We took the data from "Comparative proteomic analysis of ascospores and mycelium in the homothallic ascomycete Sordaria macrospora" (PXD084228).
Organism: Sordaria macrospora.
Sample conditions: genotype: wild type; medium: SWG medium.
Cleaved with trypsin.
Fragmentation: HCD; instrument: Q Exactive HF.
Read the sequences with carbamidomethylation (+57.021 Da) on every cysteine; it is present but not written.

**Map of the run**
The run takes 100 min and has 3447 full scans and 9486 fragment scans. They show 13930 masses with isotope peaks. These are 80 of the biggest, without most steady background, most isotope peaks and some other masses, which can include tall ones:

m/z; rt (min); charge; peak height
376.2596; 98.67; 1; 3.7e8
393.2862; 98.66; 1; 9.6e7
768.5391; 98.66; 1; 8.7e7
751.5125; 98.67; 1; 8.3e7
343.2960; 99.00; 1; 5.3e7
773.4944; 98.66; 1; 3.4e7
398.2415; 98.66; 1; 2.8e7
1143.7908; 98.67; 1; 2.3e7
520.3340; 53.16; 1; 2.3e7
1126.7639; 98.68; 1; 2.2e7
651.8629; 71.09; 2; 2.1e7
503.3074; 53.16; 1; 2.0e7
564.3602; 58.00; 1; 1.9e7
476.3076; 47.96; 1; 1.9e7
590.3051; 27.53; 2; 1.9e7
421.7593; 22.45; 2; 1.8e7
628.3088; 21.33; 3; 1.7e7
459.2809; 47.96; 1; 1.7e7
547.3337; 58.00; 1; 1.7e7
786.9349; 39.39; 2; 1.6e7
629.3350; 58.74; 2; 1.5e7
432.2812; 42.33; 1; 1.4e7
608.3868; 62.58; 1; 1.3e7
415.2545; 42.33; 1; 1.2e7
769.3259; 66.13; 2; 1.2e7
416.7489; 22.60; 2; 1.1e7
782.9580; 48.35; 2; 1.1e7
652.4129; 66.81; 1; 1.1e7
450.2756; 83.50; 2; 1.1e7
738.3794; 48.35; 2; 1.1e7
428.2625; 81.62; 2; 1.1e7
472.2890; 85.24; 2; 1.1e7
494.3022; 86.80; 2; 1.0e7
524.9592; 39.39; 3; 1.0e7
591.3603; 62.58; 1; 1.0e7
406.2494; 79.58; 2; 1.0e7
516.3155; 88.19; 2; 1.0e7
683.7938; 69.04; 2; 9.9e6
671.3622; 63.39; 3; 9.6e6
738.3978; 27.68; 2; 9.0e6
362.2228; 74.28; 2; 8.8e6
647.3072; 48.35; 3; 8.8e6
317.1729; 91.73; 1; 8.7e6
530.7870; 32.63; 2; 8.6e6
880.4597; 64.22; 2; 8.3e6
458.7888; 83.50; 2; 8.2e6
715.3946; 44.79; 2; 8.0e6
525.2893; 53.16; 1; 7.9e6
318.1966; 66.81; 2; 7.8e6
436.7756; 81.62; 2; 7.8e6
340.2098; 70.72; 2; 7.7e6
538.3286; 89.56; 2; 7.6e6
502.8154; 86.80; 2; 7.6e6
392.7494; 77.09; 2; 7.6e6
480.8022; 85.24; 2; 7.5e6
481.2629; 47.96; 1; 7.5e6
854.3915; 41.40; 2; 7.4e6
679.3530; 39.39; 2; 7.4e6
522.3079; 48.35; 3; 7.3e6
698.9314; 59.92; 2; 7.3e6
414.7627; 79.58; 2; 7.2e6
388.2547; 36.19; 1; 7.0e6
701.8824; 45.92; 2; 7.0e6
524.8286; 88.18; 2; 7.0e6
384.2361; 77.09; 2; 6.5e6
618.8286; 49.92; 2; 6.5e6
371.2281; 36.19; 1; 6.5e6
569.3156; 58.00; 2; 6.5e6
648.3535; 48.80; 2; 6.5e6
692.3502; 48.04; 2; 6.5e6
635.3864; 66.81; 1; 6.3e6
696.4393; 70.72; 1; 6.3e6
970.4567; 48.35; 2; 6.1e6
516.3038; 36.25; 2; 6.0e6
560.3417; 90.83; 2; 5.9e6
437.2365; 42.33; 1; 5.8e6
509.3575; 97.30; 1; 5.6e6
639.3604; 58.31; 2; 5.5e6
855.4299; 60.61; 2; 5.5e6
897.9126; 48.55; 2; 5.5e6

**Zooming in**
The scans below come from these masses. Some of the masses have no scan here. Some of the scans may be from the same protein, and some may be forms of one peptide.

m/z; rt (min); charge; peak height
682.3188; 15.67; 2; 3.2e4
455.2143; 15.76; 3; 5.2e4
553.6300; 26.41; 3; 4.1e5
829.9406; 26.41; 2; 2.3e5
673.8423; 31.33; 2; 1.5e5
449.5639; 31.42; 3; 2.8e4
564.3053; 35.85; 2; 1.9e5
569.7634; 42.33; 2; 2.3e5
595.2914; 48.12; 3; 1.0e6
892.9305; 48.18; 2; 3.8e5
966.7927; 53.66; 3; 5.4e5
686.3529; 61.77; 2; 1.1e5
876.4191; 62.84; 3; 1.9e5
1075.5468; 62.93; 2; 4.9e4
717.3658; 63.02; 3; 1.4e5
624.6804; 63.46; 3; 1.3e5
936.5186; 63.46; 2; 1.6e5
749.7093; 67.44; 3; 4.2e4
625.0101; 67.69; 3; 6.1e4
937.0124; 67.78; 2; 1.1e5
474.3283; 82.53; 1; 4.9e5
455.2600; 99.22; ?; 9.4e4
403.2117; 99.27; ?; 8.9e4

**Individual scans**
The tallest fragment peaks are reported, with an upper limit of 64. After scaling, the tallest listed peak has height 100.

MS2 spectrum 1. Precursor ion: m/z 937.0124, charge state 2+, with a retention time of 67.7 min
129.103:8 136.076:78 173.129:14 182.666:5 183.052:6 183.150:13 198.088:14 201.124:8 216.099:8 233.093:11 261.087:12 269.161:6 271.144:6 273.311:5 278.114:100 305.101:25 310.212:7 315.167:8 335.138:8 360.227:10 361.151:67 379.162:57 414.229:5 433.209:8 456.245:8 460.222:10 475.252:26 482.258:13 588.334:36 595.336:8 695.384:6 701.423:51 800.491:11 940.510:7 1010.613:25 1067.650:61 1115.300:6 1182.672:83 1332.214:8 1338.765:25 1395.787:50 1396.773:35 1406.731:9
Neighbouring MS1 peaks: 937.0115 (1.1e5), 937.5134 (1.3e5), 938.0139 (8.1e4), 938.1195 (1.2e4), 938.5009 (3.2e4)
Assigned peaks:
| m/z | ion |
|---|---|
| 360.227 | y3 |
| 475.252 | y4 |
| 588.334 | y5 |
| 701.423 | y6 |
| 800.491 | y7 |
| 1067.650 | y10 |
| 1182.672 | y11 |
| 1338.765 | y13 |
| 1395.787 | y14 |
| 278.114 | b2 |
| 379.162 | b3 |
| 129.103 | y1-H2O |
| 261.087 | b2-NH3 |
| 361.151 | b3-H2O |
| 460.222 | b4-H2O |
| 173.129 | int(TV-CO) |
| 198.088 | int(NT-H2O) |
| 201.124 | int(TV) |
| 216.099 | int(NT) |
| 310.212 | int(PLV) |
| 315.167 | int(NTV) |
| 456.245 | int(ILDN) |
| 136.076 | imm(Y) |
Proposed sequence: YNTVGGVN[Deamidated]GPLVILDNVK
Assignment confidence: 99%
Protein: Vacuolar proton pump subunit B (SMACR_06242, A0A8S8ZRD6)

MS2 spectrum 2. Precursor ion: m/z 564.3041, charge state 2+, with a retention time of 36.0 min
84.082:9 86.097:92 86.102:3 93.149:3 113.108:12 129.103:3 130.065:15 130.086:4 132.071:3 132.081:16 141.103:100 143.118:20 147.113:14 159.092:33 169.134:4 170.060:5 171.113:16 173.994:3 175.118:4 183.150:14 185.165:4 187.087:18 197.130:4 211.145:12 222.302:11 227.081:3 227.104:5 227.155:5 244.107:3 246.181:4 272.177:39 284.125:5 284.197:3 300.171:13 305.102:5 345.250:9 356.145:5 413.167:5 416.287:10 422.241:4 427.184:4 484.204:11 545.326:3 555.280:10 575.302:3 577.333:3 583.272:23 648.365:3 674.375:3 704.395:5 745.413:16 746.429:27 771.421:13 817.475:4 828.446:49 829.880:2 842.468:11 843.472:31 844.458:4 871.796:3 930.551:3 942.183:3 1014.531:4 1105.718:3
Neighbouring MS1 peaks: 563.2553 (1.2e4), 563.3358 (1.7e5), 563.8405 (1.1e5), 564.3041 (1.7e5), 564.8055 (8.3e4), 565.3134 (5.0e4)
Assigned peaks:
| m/z | ion |
|---|---|
| 147.113 | y1 |
| 246.181 | y2 |
| 345.250 | y3 |
| 416.287 | y4 |
| 545.326 | y5 |
| 674.375 | y6 |
| 771.421 | y7 |
| 828.446 | y8 |
| 1014.531 | y9 |
| 300.171 | b2 |
| 129.103 | y1-H2O |
| 130.086 | y1-NH3 |
| 272.177 | a2 |
| 284.125 | int(GPE) |
| 356.145 | int(PEE) |
| 413.167 | int(GPEE) |
| 427.184 | int(PEEA) |
| 84.082 | imm(K-NH3) |
| 86.097 | imm(L/I) |
| 159.092 | imm(W) |
Proposed sequence: IWGPEEAVVK
Assignment confidence: 90%
Protein: Uncharacterized protein (SMACR_05203, A0A8S8ZNV6)

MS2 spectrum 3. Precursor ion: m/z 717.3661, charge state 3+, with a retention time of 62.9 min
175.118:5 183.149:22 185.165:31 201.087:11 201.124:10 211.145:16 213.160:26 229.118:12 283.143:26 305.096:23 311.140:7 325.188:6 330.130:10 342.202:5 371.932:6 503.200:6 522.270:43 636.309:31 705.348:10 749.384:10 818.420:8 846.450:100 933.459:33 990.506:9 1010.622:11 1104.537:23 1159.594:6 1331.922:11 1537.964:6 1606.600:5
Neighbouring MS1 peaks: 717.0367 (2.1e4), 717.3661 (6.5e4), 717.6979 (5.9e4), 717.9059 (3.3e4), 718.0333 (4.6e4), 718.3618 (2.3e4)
Assigned peaks:
| m/z | ion |
|---|---|
| 175.118 | y1 |
| 522.270 | y4 |
| 636.309 | y5 |
| 749.384 | y6 |
| 846.450 | y7 |
| 990.506 | y9 |
| 1104.537 | y10 |
| 213.160 | b2 |
| 705.348 | b6 |
| 818.420 | b7 |
| 933.459 | b8 |
| 185.165 | a2 |
| 183.149 | int(PI-CO) |
| 201.087 | int(AE) |
| 201.124 | int(LD-CO) |
| 211.145 | int(PI) |
| 229.118 | int(LD) |
| 325.188 | int(PIN) |
| 330.130 | int(AEE) |
| 342.202 | int(LDI) |
Proposed sequence: VLAEEYLDINGSPINPYSR
Assignment confidence: 99%
Protein: Vacuolar proton pump subunit B (SMACR_06242, A0A8S8ZRD6)

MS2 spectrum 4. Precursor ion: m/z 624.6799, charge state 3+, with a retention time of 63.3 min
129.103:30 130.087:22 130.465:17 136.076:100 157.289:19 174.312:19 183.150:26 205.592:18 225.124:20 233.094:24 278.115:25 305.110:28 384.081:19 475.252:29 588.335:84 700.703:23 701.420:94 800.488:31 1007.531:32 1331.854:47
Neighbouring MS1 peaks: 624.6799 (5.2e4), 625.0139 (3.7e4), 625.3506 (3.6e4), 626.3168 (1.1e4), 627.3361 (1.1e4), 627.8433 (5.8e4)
Relative to scan 1, this peptide measures about 0.99 Da lighter. The peaks in common include scan 1's b2, y4, y5, y6 and y7.
Assigned peaks:
| m/z | ion |
|---|---|
| 475.252 | y4 |
| 588.335 | y5 |
| 701.420 | y6 |
| 800.488 | y7 |
| 278.115 | b2 |
| 129.103 | y1-H2O |
| 130.087 | y1-NH3 |
| 136.076 | imm(Y) |
Proposed sequence: YNTVGGVNGPLVILDNVK
Assignment confidence: 90%
Protein: Vacuolar proton pump subunit B (SMACR_06242, A0A8S8ZRD6)

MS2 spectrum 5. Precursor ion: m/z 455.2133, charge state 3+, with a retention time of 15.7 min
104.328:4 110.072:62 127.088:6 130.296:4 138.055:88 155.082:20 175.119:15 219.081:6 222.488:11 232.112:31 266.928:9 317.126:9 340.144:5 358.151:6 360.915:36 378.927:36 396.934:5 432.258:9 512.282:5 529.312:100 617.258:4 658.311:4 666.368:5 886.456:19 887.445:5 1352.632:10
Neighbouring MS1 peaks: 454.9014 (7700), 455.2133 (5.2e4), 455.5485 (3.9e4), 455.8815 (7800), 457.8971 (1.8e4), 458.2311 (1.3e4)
Assigned peaks:
| m/z | ion |
|---|---|
| 175.119 | y1 |
| 432.258 | y4 |
| 529.312 | y5 |
| 666.368 | y6 |
| 886.456 | y8 |
| 219.081 | b2 |
| 512.282 | y5-NH3 |
| 155.082 | b2-CH4SO |
| 317.126 | int(CVG) |
| 358.151 | int(GYH) |
| 110.072 | imm(H) |
Proposed sequence: AM[Oxidation]CVGYHPGTVR
Assignment confidence: 99%
Protein: Uncharacterized protein (SMACR_05203, A0A8S8ZNV6)

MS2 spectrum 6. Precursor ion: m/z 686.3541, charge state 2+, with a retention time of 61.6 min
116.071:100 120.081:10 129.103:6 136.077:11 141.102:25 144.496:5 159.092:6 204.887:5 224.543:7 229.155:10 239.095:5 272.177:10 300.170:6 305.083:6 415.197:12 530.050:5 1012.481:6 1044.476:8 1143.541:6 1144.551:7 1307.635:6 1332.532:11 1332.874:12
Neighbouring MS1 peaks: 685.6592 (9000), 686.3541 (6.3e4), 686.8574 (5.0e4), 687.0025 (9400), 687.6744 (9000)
Assigned peaks:
| m/z | ion |
|---|---|
| 116.071 | y1 |
| 229.155 | y2 |
| 300.170 | b2 |
| 415.197 | b3 |
| 1044.476 | b8 |
| 1143.541 | b9 |
| 272.177 | a2 |
| 159.092 | imm(W) |
| 1144.551 | b9 isotope |
Proposed sequence: IWDWKGEEVLP
Assignment confidence: 99%
Protein: Uncharacterized protein (SMACR_05203, A0A8S8ZNV6)

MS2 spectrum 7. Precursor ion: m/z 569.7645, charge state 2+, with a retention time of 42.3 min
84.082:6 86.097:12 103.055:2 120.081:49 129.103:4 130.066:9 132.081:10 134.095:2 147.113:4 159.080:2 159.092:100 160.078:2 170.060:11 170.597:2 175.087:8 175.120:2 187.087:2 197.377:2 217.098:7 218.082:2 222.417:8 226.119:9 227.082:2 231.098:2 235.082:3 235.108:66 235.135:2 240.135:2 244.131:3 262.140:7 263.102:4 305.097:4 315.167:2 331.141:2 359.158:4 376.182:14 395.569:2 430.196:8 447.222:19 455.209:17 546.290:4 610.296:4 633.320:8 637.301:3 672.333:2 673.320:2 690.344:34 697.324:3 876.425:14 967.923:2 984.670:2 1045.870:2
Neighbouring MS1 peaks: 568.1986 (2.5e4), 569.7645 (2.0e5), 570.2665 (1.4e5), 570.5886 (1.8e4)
Assigned peaks:
| m/z | ion |
|---|---|
| 147.113 | y1 |
| 262.140 | y2 |
| 376.182 | y3 |
| 447.222 | y4 |
| 546.290 | y5 |
| 633.320 | y6 |
| 690.344 | y7 |
| 876.425 | y8 |
| 263.102 | b2 |
| 129.103 | y1-H2O |
| 244.131 | y2-H2O |
| 359.158 | y3-NH3 |
| 430.196 | y4-NH3 |
| 672.333 | y7-H2O |
| 673.320 | y7-NH3 |
| 235.108 | a2 |
| 315.167 | int(GSVA) |
| 331.141 | int(WGS) |
| 84.082 | imm(K-NH3) |
| 120.081 | imm(F) |
| 159.092 | imm(W) |
Proposed sequence: DFWGSVANDK
Assignment confidence: 99%
Protein: Uncharacterized protein (SMACR_05203, A0A8S8ZNV6)

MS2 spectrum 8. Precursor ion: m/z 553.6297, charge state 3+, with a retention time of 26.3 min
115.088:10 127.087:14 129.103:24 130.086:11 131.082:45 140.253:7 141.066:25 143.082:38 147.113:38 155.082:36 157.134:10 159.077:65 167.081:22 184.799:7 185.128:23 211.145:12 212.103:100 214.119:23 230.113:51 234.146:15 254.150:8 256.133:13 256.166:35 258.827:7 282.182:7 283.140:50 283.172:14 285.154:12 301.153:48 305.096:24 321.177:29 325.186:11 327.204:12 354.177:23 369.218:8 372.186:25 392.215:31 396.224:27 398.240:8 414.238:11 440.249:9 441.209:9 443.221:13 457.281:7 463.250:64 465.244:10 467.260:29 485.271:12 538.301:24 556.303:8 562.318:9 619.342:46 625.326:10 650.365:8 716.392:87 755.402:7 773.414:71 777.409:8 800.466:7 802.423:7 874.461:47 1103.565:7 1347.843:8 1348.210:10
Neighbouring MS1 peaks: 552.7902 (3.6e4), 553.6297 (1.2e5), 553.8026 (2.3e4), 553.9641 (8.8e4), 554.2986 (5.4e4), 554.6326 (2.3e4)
Assigned peaks:
| m/z | ion |
|---|---|
| 147.113 | y1 |
| 234.146 | y2 |
| 321.177 | y3 |
| 392.215 | y4 |
| 463.250 | y5 |
| 562.318 | y6 |
| 619.342 | y7 |
| 716.392 | y8 |
| 773.414 | y9 |
| 874.461 | y10 |
| 1103.565 | y13 |
| 159.077 | b2 |
| 230.113 | b3 |
| 301.153 | b4 |
| 372.186 | b5 |
| 485.271 | b6 |
| 556.303 | b7 |
| 129.103 | y1-H2O |
| 130.086 | y1-NH3 |
| 755.402 | y9-H2O |
| 141.066 | b2-H2O |
| 212.103 | b3-H2O |
| 283.140 | b4-H2O |
| 354.177 | b5-H2O |
| 467.260 | b6-H2O |
| 538.301 | b7-H2O |
| 131.082 | a2 |
| 115.088 | int(AA-CO) |
| 127.087 | int(GP-CO) |
| 143.082 | int(AA) |
| 155.082 | int(GP) |
| 157.134 | int(AL-CO) |
| 185.128 | int(AL) |
| 214.119 | int(AAA) |
| 254.150 | int(PGV) |
| 256.166 | int(AAL) |
| 325.186 | int(PGVA) |
| 327.204 | int(AAAL) |
| 396.224 | int(PGVAA) |
Proposed sequence: ASAAALAASATGPGVAASSK
Assignment confidence: 99%
Protein: Uncharacterized protein (SMACR_05203, A0A8S8ZNV6)

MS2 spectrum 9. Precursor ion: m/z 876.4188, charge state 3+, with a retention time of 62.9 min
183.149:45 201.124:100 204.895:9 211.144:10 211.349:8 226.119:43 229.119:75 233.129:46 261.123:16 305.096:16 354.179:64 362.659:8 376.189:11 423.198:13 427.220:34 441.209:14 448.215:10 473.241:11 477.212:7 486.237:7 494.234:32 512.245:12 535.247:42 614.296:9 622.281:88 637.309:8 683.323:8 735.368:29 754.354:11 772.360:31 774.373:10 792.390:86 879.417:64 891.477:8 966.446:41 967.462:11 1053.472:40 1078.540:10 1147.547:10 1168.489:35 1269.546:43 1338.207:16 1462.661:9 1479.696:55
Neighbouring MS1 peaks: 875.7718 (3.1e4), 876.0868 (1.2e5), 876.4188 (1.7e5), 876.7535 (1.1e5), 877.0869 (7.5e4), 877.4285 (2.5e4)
Assigned peaks:
| m/z | ion |
|---|---|
| 448.215 | y4 |
| 535.247 | y5 |
| 622.281 | y6 |
| 735.368 | y7 |
| 792.390 | y8 |
| 879.417 | y9 |
| 966.446 | y10 |
| 1053.472 | y11 |
| 1168.489 | y12 |
| 1269.546 | y13 |
| 1479.696 | y15 |
| 229.119 | b2 |
| 376.189 | b3 |
| 473.241 | b4 |
| 1147.547 | b10 |
| 774.373 | y8-H2O |
| 683.323 | y14-NH3^2 |
| 1462.661 | y15-NH3 |
| 201.124 | a2 |
| 183.149 | int(PL-CO) |
| 211.144 | int(PL) |
| 226.119 | int(PQ) |
| 233.129 | int(PY-CO) |
| 261.123 | int(PY) |
| 354.179 | int(PQQ) |
| 427.220 | int(PLTD) |
| 441.209 | int(PQQS) |
| 486.237 | int(PYPQ) |
| 512.245 | int(PQQSA) |
| 614.296 | int(PYPQQ) |
Proposed sequence: DLFPYPQQSAPLTDSSSGLSSASDR via the M+1 peak
Assignment confidence: 99%
Protein: Uncharacterized protein (SMACR_05203, A0A8S8ZNV6)

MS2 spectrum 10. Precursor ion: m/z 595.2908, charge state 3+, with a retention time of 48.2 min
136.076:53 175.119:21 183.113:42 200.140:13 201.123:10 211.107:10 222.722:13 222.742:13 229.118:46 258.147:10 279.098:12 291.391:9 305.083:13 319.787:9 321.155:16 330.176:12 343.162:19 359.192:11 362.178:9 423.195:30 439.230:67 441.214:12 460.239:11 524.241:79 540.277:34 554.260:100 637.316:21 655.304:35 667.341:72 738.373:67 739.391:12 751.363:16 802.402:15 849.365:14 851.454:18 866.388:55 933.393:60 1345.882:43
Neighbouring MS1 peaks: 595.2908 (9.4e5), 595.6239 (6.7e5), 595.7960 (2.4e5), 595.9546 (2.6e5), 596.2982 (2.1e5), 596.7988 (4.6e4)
Assigned peaks:
| m/z | ion |
|---|---|
| 175.119 | y1 |
| 439.230 | y3 |
| 554.260 | y4 |
| 667.341 | y5 |
| 738.373 | y6 |
| 851.454 | y7 |
| 441.214 | b4 |
| 540.277 | b5 |
| 655.304 | b6 |
| 933.393 | b8 |
| 321.155 | y2-NH3 |
| 423.195 | b4-H2O |
| 201.123 | int(DL-CO) |
| 229.118 | int(DL) |
| 279.098 | int(DY) |
| 343.162 | int(QVD) |
| 136.076 | imm(Y) |
Proposed sequence: SPQQVDYDLALDTYR
Assignment confidence: 99%
Protein: Uncharacterized protein (SMACR_05203, A0A8S8ZNV6)

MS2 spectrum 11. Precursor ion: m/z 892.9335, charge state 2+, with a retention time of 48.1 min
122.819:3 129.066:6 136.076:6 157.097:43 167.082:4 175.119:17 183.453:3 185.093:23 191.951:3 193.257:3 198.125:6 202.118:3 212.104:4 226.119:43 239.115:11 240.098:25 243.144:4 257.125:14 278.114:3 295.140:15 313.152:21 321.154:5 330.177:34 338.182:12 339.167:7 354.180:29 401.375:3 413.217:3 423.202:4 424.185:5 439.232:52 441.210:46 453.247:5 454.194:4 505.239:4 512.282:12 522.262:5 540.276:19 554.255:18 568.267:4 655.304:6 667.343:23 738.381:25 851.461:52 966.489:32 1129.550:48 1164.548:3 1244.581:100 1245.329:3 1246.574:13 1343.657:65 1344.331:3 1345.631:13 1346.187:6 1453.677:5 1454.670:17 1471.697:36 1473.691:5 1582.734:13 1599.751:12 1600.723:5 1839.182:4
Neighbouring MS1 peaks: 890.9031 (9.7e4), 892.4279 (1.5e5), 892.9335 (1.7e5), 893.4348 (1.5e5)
Assigned peaks:
| m/z | ion |
|---|---|
| 175.119 | y1 |
| 338.182 | y2 |
| 439.232 | y3 |
| 554.255 | y4 |
| 667.343 | y5 |
| 738.381 | y6 |
| 851.461 | y7 |
| 966.489 | y8 |
| 1129.550 | y9 |
| 1244.581 | y10 |
| 1343.657 | y11 |
| 1471.697 | y12 |
| 1599.751 | y13 |
| 185.093 | b2 |
| 313.152 | b3 |
| 441.210 | b4 |
| 540.276 | b5 |
| 655.304 | b6 |
| 1345.631 | b12 |
| 321.154 | y2-NH3 |
| 1453.677 | y12-H2O |
| 1454.670 | y12-NH3 |
| 1582.734 | y13-NH3 |
| 167.082 | b2-H2O |
| 295.140 | b3-H2O |
| 423.202 | b4-H2O |
| 424.185 | b4-NH3 |
| 522.262 | b5-H2O |
| 157.097 | a2 |
| 413.217 | a4 |
| 512.282 | a5 |
| 198.125 | int(PQ-CO) |
| 226.119 | int(PQ) |
| 257.125 | int(QQ) |
| 354.180 | int(PQQ) |
| 453.247 | int(PQQV) |
| 136.076 | imm(Y) |
Proposed sequence: SPQQVDYDLALDTYR via the M+1 peak
Assignment confidence: 99%
Protein: Uncharacterized protein (SMACR_05203, A0A8S8ZNV6)

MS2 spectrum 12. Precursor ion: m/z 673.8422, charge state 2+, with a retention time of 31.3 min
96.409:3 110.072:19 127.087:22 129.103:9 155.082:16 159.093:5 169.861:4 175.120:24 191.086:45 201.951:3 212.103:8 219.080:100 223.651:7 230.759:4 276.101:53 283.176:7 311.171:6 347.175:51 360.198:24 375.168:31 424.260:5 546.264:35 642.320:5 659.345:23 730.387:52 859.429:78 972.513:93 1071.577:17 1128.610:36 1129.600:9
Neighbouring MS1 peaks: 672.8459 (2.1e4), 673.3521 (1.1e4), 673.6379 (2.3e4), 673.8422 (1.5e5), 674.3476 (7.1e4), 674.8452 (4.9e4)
Assigned peaks:
| m/z | ion |
|---|---|
| 175.120 | y1 |
| 360.198 | y3 |
| 546.264 | y5 |
| 659.345 | y6 |
| 730.387 | y7 |
| 859.429 | y8 |
| 972.513 | y9 |
| 1071.577 | y10 |
| 1128.610 | y11 |
| 219.080 | b2 |
| 276.101 | b3 |
| 375.168 | b4 |
| 642.320 | y6-NH3 |
| 155.082 | b2-CH4SO |
| 212.103 | b3-CH4SO |
| 311.171 | b4-CH4SO |
| 191.086 | a2 |
| 347.175 | a4 |
Proposed sequence: M[Oxidation]AGVIEALGEGQR
Assignment confidence: 99%
Protein: Uncharacterized protein (SMACR_05203, A0A8S8ZNV6)

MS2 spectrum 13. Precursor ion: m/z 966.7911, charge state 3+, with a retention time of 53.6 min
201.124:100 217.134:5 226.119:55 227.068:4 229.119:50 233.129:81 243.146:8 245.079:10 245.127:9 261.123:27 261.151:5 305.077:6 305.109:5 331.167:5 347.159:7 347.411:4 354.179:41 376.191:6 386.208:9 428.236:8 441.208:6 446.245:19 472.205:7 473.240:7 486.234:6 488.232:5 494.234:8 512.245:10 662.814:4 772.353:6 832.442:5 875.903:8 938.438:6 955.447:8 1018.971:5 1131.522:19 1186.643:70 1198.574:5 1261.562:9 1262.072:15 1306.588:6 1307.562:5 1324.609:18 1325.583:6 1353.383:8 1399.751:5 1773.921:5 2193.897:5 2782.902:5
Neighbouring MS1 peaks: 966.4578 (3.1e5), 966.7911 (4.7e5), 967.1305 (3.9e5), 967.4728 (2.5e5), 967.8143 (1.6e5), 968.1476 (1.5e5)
Assigned peaks:
| m/z | ion |
|---|---|
| 446.245 | y3 |
| 1324.609 | y13 |
| 662.814 | y13^2 |
| 875.903 | y17^2 |
| 1018.971 | y20^2 |
| 1131.522 | y22^2 |
| 229.119 | b2 |
| 376.191 | b3 |
| 473.240 | b4 |
| 428.236 | y3-H2O |
| 1306.588 | y13-H2O |
| 1307.562 | y13-NH3 |
| 201.124 | a2 |
| 354.179 | int(PQQ) |
| 441.208 | int(PQQS) |
| 486.234 | int(PYPQ) |
| 512.245 | int(PQQSA) |
Proposed sequence: DLFPYPQQSAPLTDSSSGLSSASDRDR via the M+1 peak
Assignment confidence: 85%
Protein: Uncharacterized protein (SMACR_05203, A0A8S8ZNV6)

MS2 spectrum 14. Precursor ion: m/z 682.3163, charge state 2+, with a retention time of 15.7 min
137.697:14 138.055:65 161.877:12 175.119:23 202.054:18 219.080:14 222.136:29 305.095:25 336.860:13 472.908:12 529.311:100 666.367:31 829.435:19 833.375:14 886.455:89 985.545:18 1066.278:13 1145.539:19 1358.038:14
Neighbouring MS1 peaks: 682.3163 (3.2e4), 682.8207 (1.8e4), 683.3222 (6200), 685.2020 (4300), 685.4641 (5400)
The same neutral mass as scan 5, in a different charge state and at about the same time. Recurring here: that scan's b2, y1, y5, y6 and y8.
Assigned peaks:
| m/z | ion |
|---|---|
| 175.119 | y1 |
| 529.311 | y5 |
| 666.367 | y6 |
| 829.435 | y7 |
| 886.455 | y8 |
| 1145.539 | y10 |
| 219.080 | b2 |
Proposed sequence: AM[Oxidation]CVGYHPGTVR
Assignment confidence: 99%
Protein: Uncharacterized protein (SMACR_05203, A0A8S8ZNV6)

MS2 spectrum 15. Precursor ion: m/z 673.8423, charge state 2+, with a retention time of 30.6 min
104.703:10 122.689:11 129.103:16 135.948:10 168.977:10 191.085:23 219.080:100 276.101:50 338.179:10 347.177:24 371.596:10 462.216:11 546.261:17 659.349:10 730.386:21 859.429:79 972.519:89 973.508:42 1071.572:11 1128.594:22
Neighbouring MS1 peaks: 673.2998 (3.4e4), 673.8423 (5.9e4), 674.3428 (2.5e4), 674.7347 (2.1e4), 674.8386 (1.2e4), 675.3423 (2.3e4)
Same precursor as scan 12. The peaks in common include scan 12's b3, y5, y6, y7, y8, y9, y10 and y11.
Assigned peaks:
| m/z | ion |
|---|---|
| 546.261 | y5 |
| 659.349 | y6 |
| 730.386 | y7 |
| 859.429 | y8 |
| 972.519 | y9 |
| 1071.572 | y10 |
| 1128.594 | y11 |
| 219.080 | b2 |
| 276.101 | b3 |
| 191.085 | a2 |
Proposed sequence: M[Oxidation]AGVIEALGEGQR
Assignment confidence: 99%
Protein: Uncharacterized protein (SMACR_05203, A0A8S8ZNV6)

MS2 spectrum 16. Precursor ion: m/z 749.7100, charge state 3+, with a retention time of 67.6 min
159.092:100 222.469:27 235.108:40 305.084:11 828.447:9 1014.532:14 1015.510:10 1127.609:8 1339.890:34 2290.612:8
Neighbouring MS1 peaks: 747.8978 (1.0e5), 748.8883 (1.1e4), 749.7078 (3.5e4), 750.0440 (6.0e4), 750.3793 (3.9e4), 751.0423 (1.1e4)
Assigned peaks:
| m/z | ion |
|---|---|
| 828.447 | y8 |
| 1014.532 | y9 |
| 1127.609 | y10 |
| 235.108 | a2 |
| 159.092 | imm(W) |
Proposed sequence: DFWGSVANDKIWGPEEAVVK
Assignment confidence: 60%
Protein: Uncharacterized protein (SMACR_05203, A0A8S8ZNV6), if the peptide is right

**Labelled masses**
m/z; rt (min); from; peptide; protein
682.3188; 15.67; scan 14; AM[Oxidation]CVGYHPGTVR; Uncharacterized protein (A0A8S8ZNV6)
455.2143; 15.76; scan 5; AM[Oxidation]CVGYHPGTVR; Uncharacterized protein (A0A8S8ZNV6)
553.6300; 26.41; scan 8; ASAAALAASATGPGVAASSK; Uncharacterized protein (A0A8S8ZNV6)
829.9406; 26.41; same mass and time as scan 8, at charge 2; ASAAALAASATGPGVAASSK; Uncharacterized protein (A0A8S8ZNV6)
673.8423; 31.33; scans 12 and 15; M[Oxidation]AGVIEALGEGQR; Uncharacterized protein (A0A8S8ZNV6)
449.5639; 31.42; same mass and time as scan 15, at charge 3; M[Oxidation]AGVIEALGEGQR; Uncharacterized protein (A0A8S8ZNV6)
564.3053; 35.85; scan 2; IWGPEEAVVK; Uncharacterized protein (A0A8S8ZNV6)
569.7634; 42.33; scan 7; DFWGSVANDK; Uncharacterized protein (A0A8S8ZNV6)
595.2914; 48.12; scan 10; SPQQVDYDLALDTYR; Uncharacterized protein (A0A8S8ZNV6)
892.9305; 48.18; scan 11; SPQQVDYDLALDTYR via the M+1 peak; Uncharacterized protein (A0A8S8ZNV6)
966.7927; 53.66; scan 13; DLFPYPQQSAPLTDSSSGLSSASDRDR via the M+1 peak; Uncharacterized protein (A0A8S8ZNV6)
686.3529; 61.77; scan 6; IWDWKGEEVLP; Uncharacterized protein (A0A8S8ZNV6)
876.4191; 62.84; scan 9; DLFPYPQQSAPLTDSSSGLSSASDR via the M+1 peak; Uncharacterized protein (A0A8S8ZNV6)
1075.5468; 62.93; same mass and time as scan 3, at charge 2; VLAEEYLDINGSPINPYSR; Vacuolar proton pump subunit B (A0A8S8ZRD6)
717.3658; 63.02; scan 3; VLAEEYLDINGSPINPYSR; Vacuolar proton pump subunit B (A0A8S8ZRD6)
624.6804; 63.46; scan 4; YNTVGGVNGPLVILDNVK; Vacuolar proton pump subunit B (A0A8S8ZRD6)
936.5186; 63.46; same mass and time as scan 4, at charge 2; YNTVGGVNGPLVILDNVK; Vacuolar proton pump subunit B (A0A8S8ZRD6)
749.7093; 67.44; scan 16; DFWGSVANDKIWGPEEAVVK (uncertain); Uncharacterized protein (A0A8S8ZNV6), if the peptide is right
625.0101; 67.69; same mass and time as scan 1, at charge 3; YNTVGGVN[Deamidated]GPLVILDNVK; Vacuolar proton pump subunit B (A0A8S8ZRD6)
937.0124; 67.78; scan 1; YNTVGGVN[Deamidated]GPLVILDNVK; Vacuolar proton pump subunit B (A0A8S8ZRD6)
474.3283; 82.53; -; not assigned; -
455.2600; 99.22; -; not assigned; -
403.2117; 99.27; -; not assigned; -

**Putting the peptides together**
- Scans 1, 3 and 4: 2 peptides of Vacuolar proton pump subunit B (SMACR_06242, A0A8S8ZRD6). These scans cover residues 18-35 and 116-134 of its 514 residues.
- Scans 2, 5, 6, 7, 8, 9, 10, 11, 12, 13, 14 and 15: 9 peptides of Uncharacterized protein (SMACR_05203, A0A8S8ZNV6). These scans cover residues 21-67, 215-229, 338-349, 355-387 and 390-400 of its 400 residues. Scan 16 may belong here too.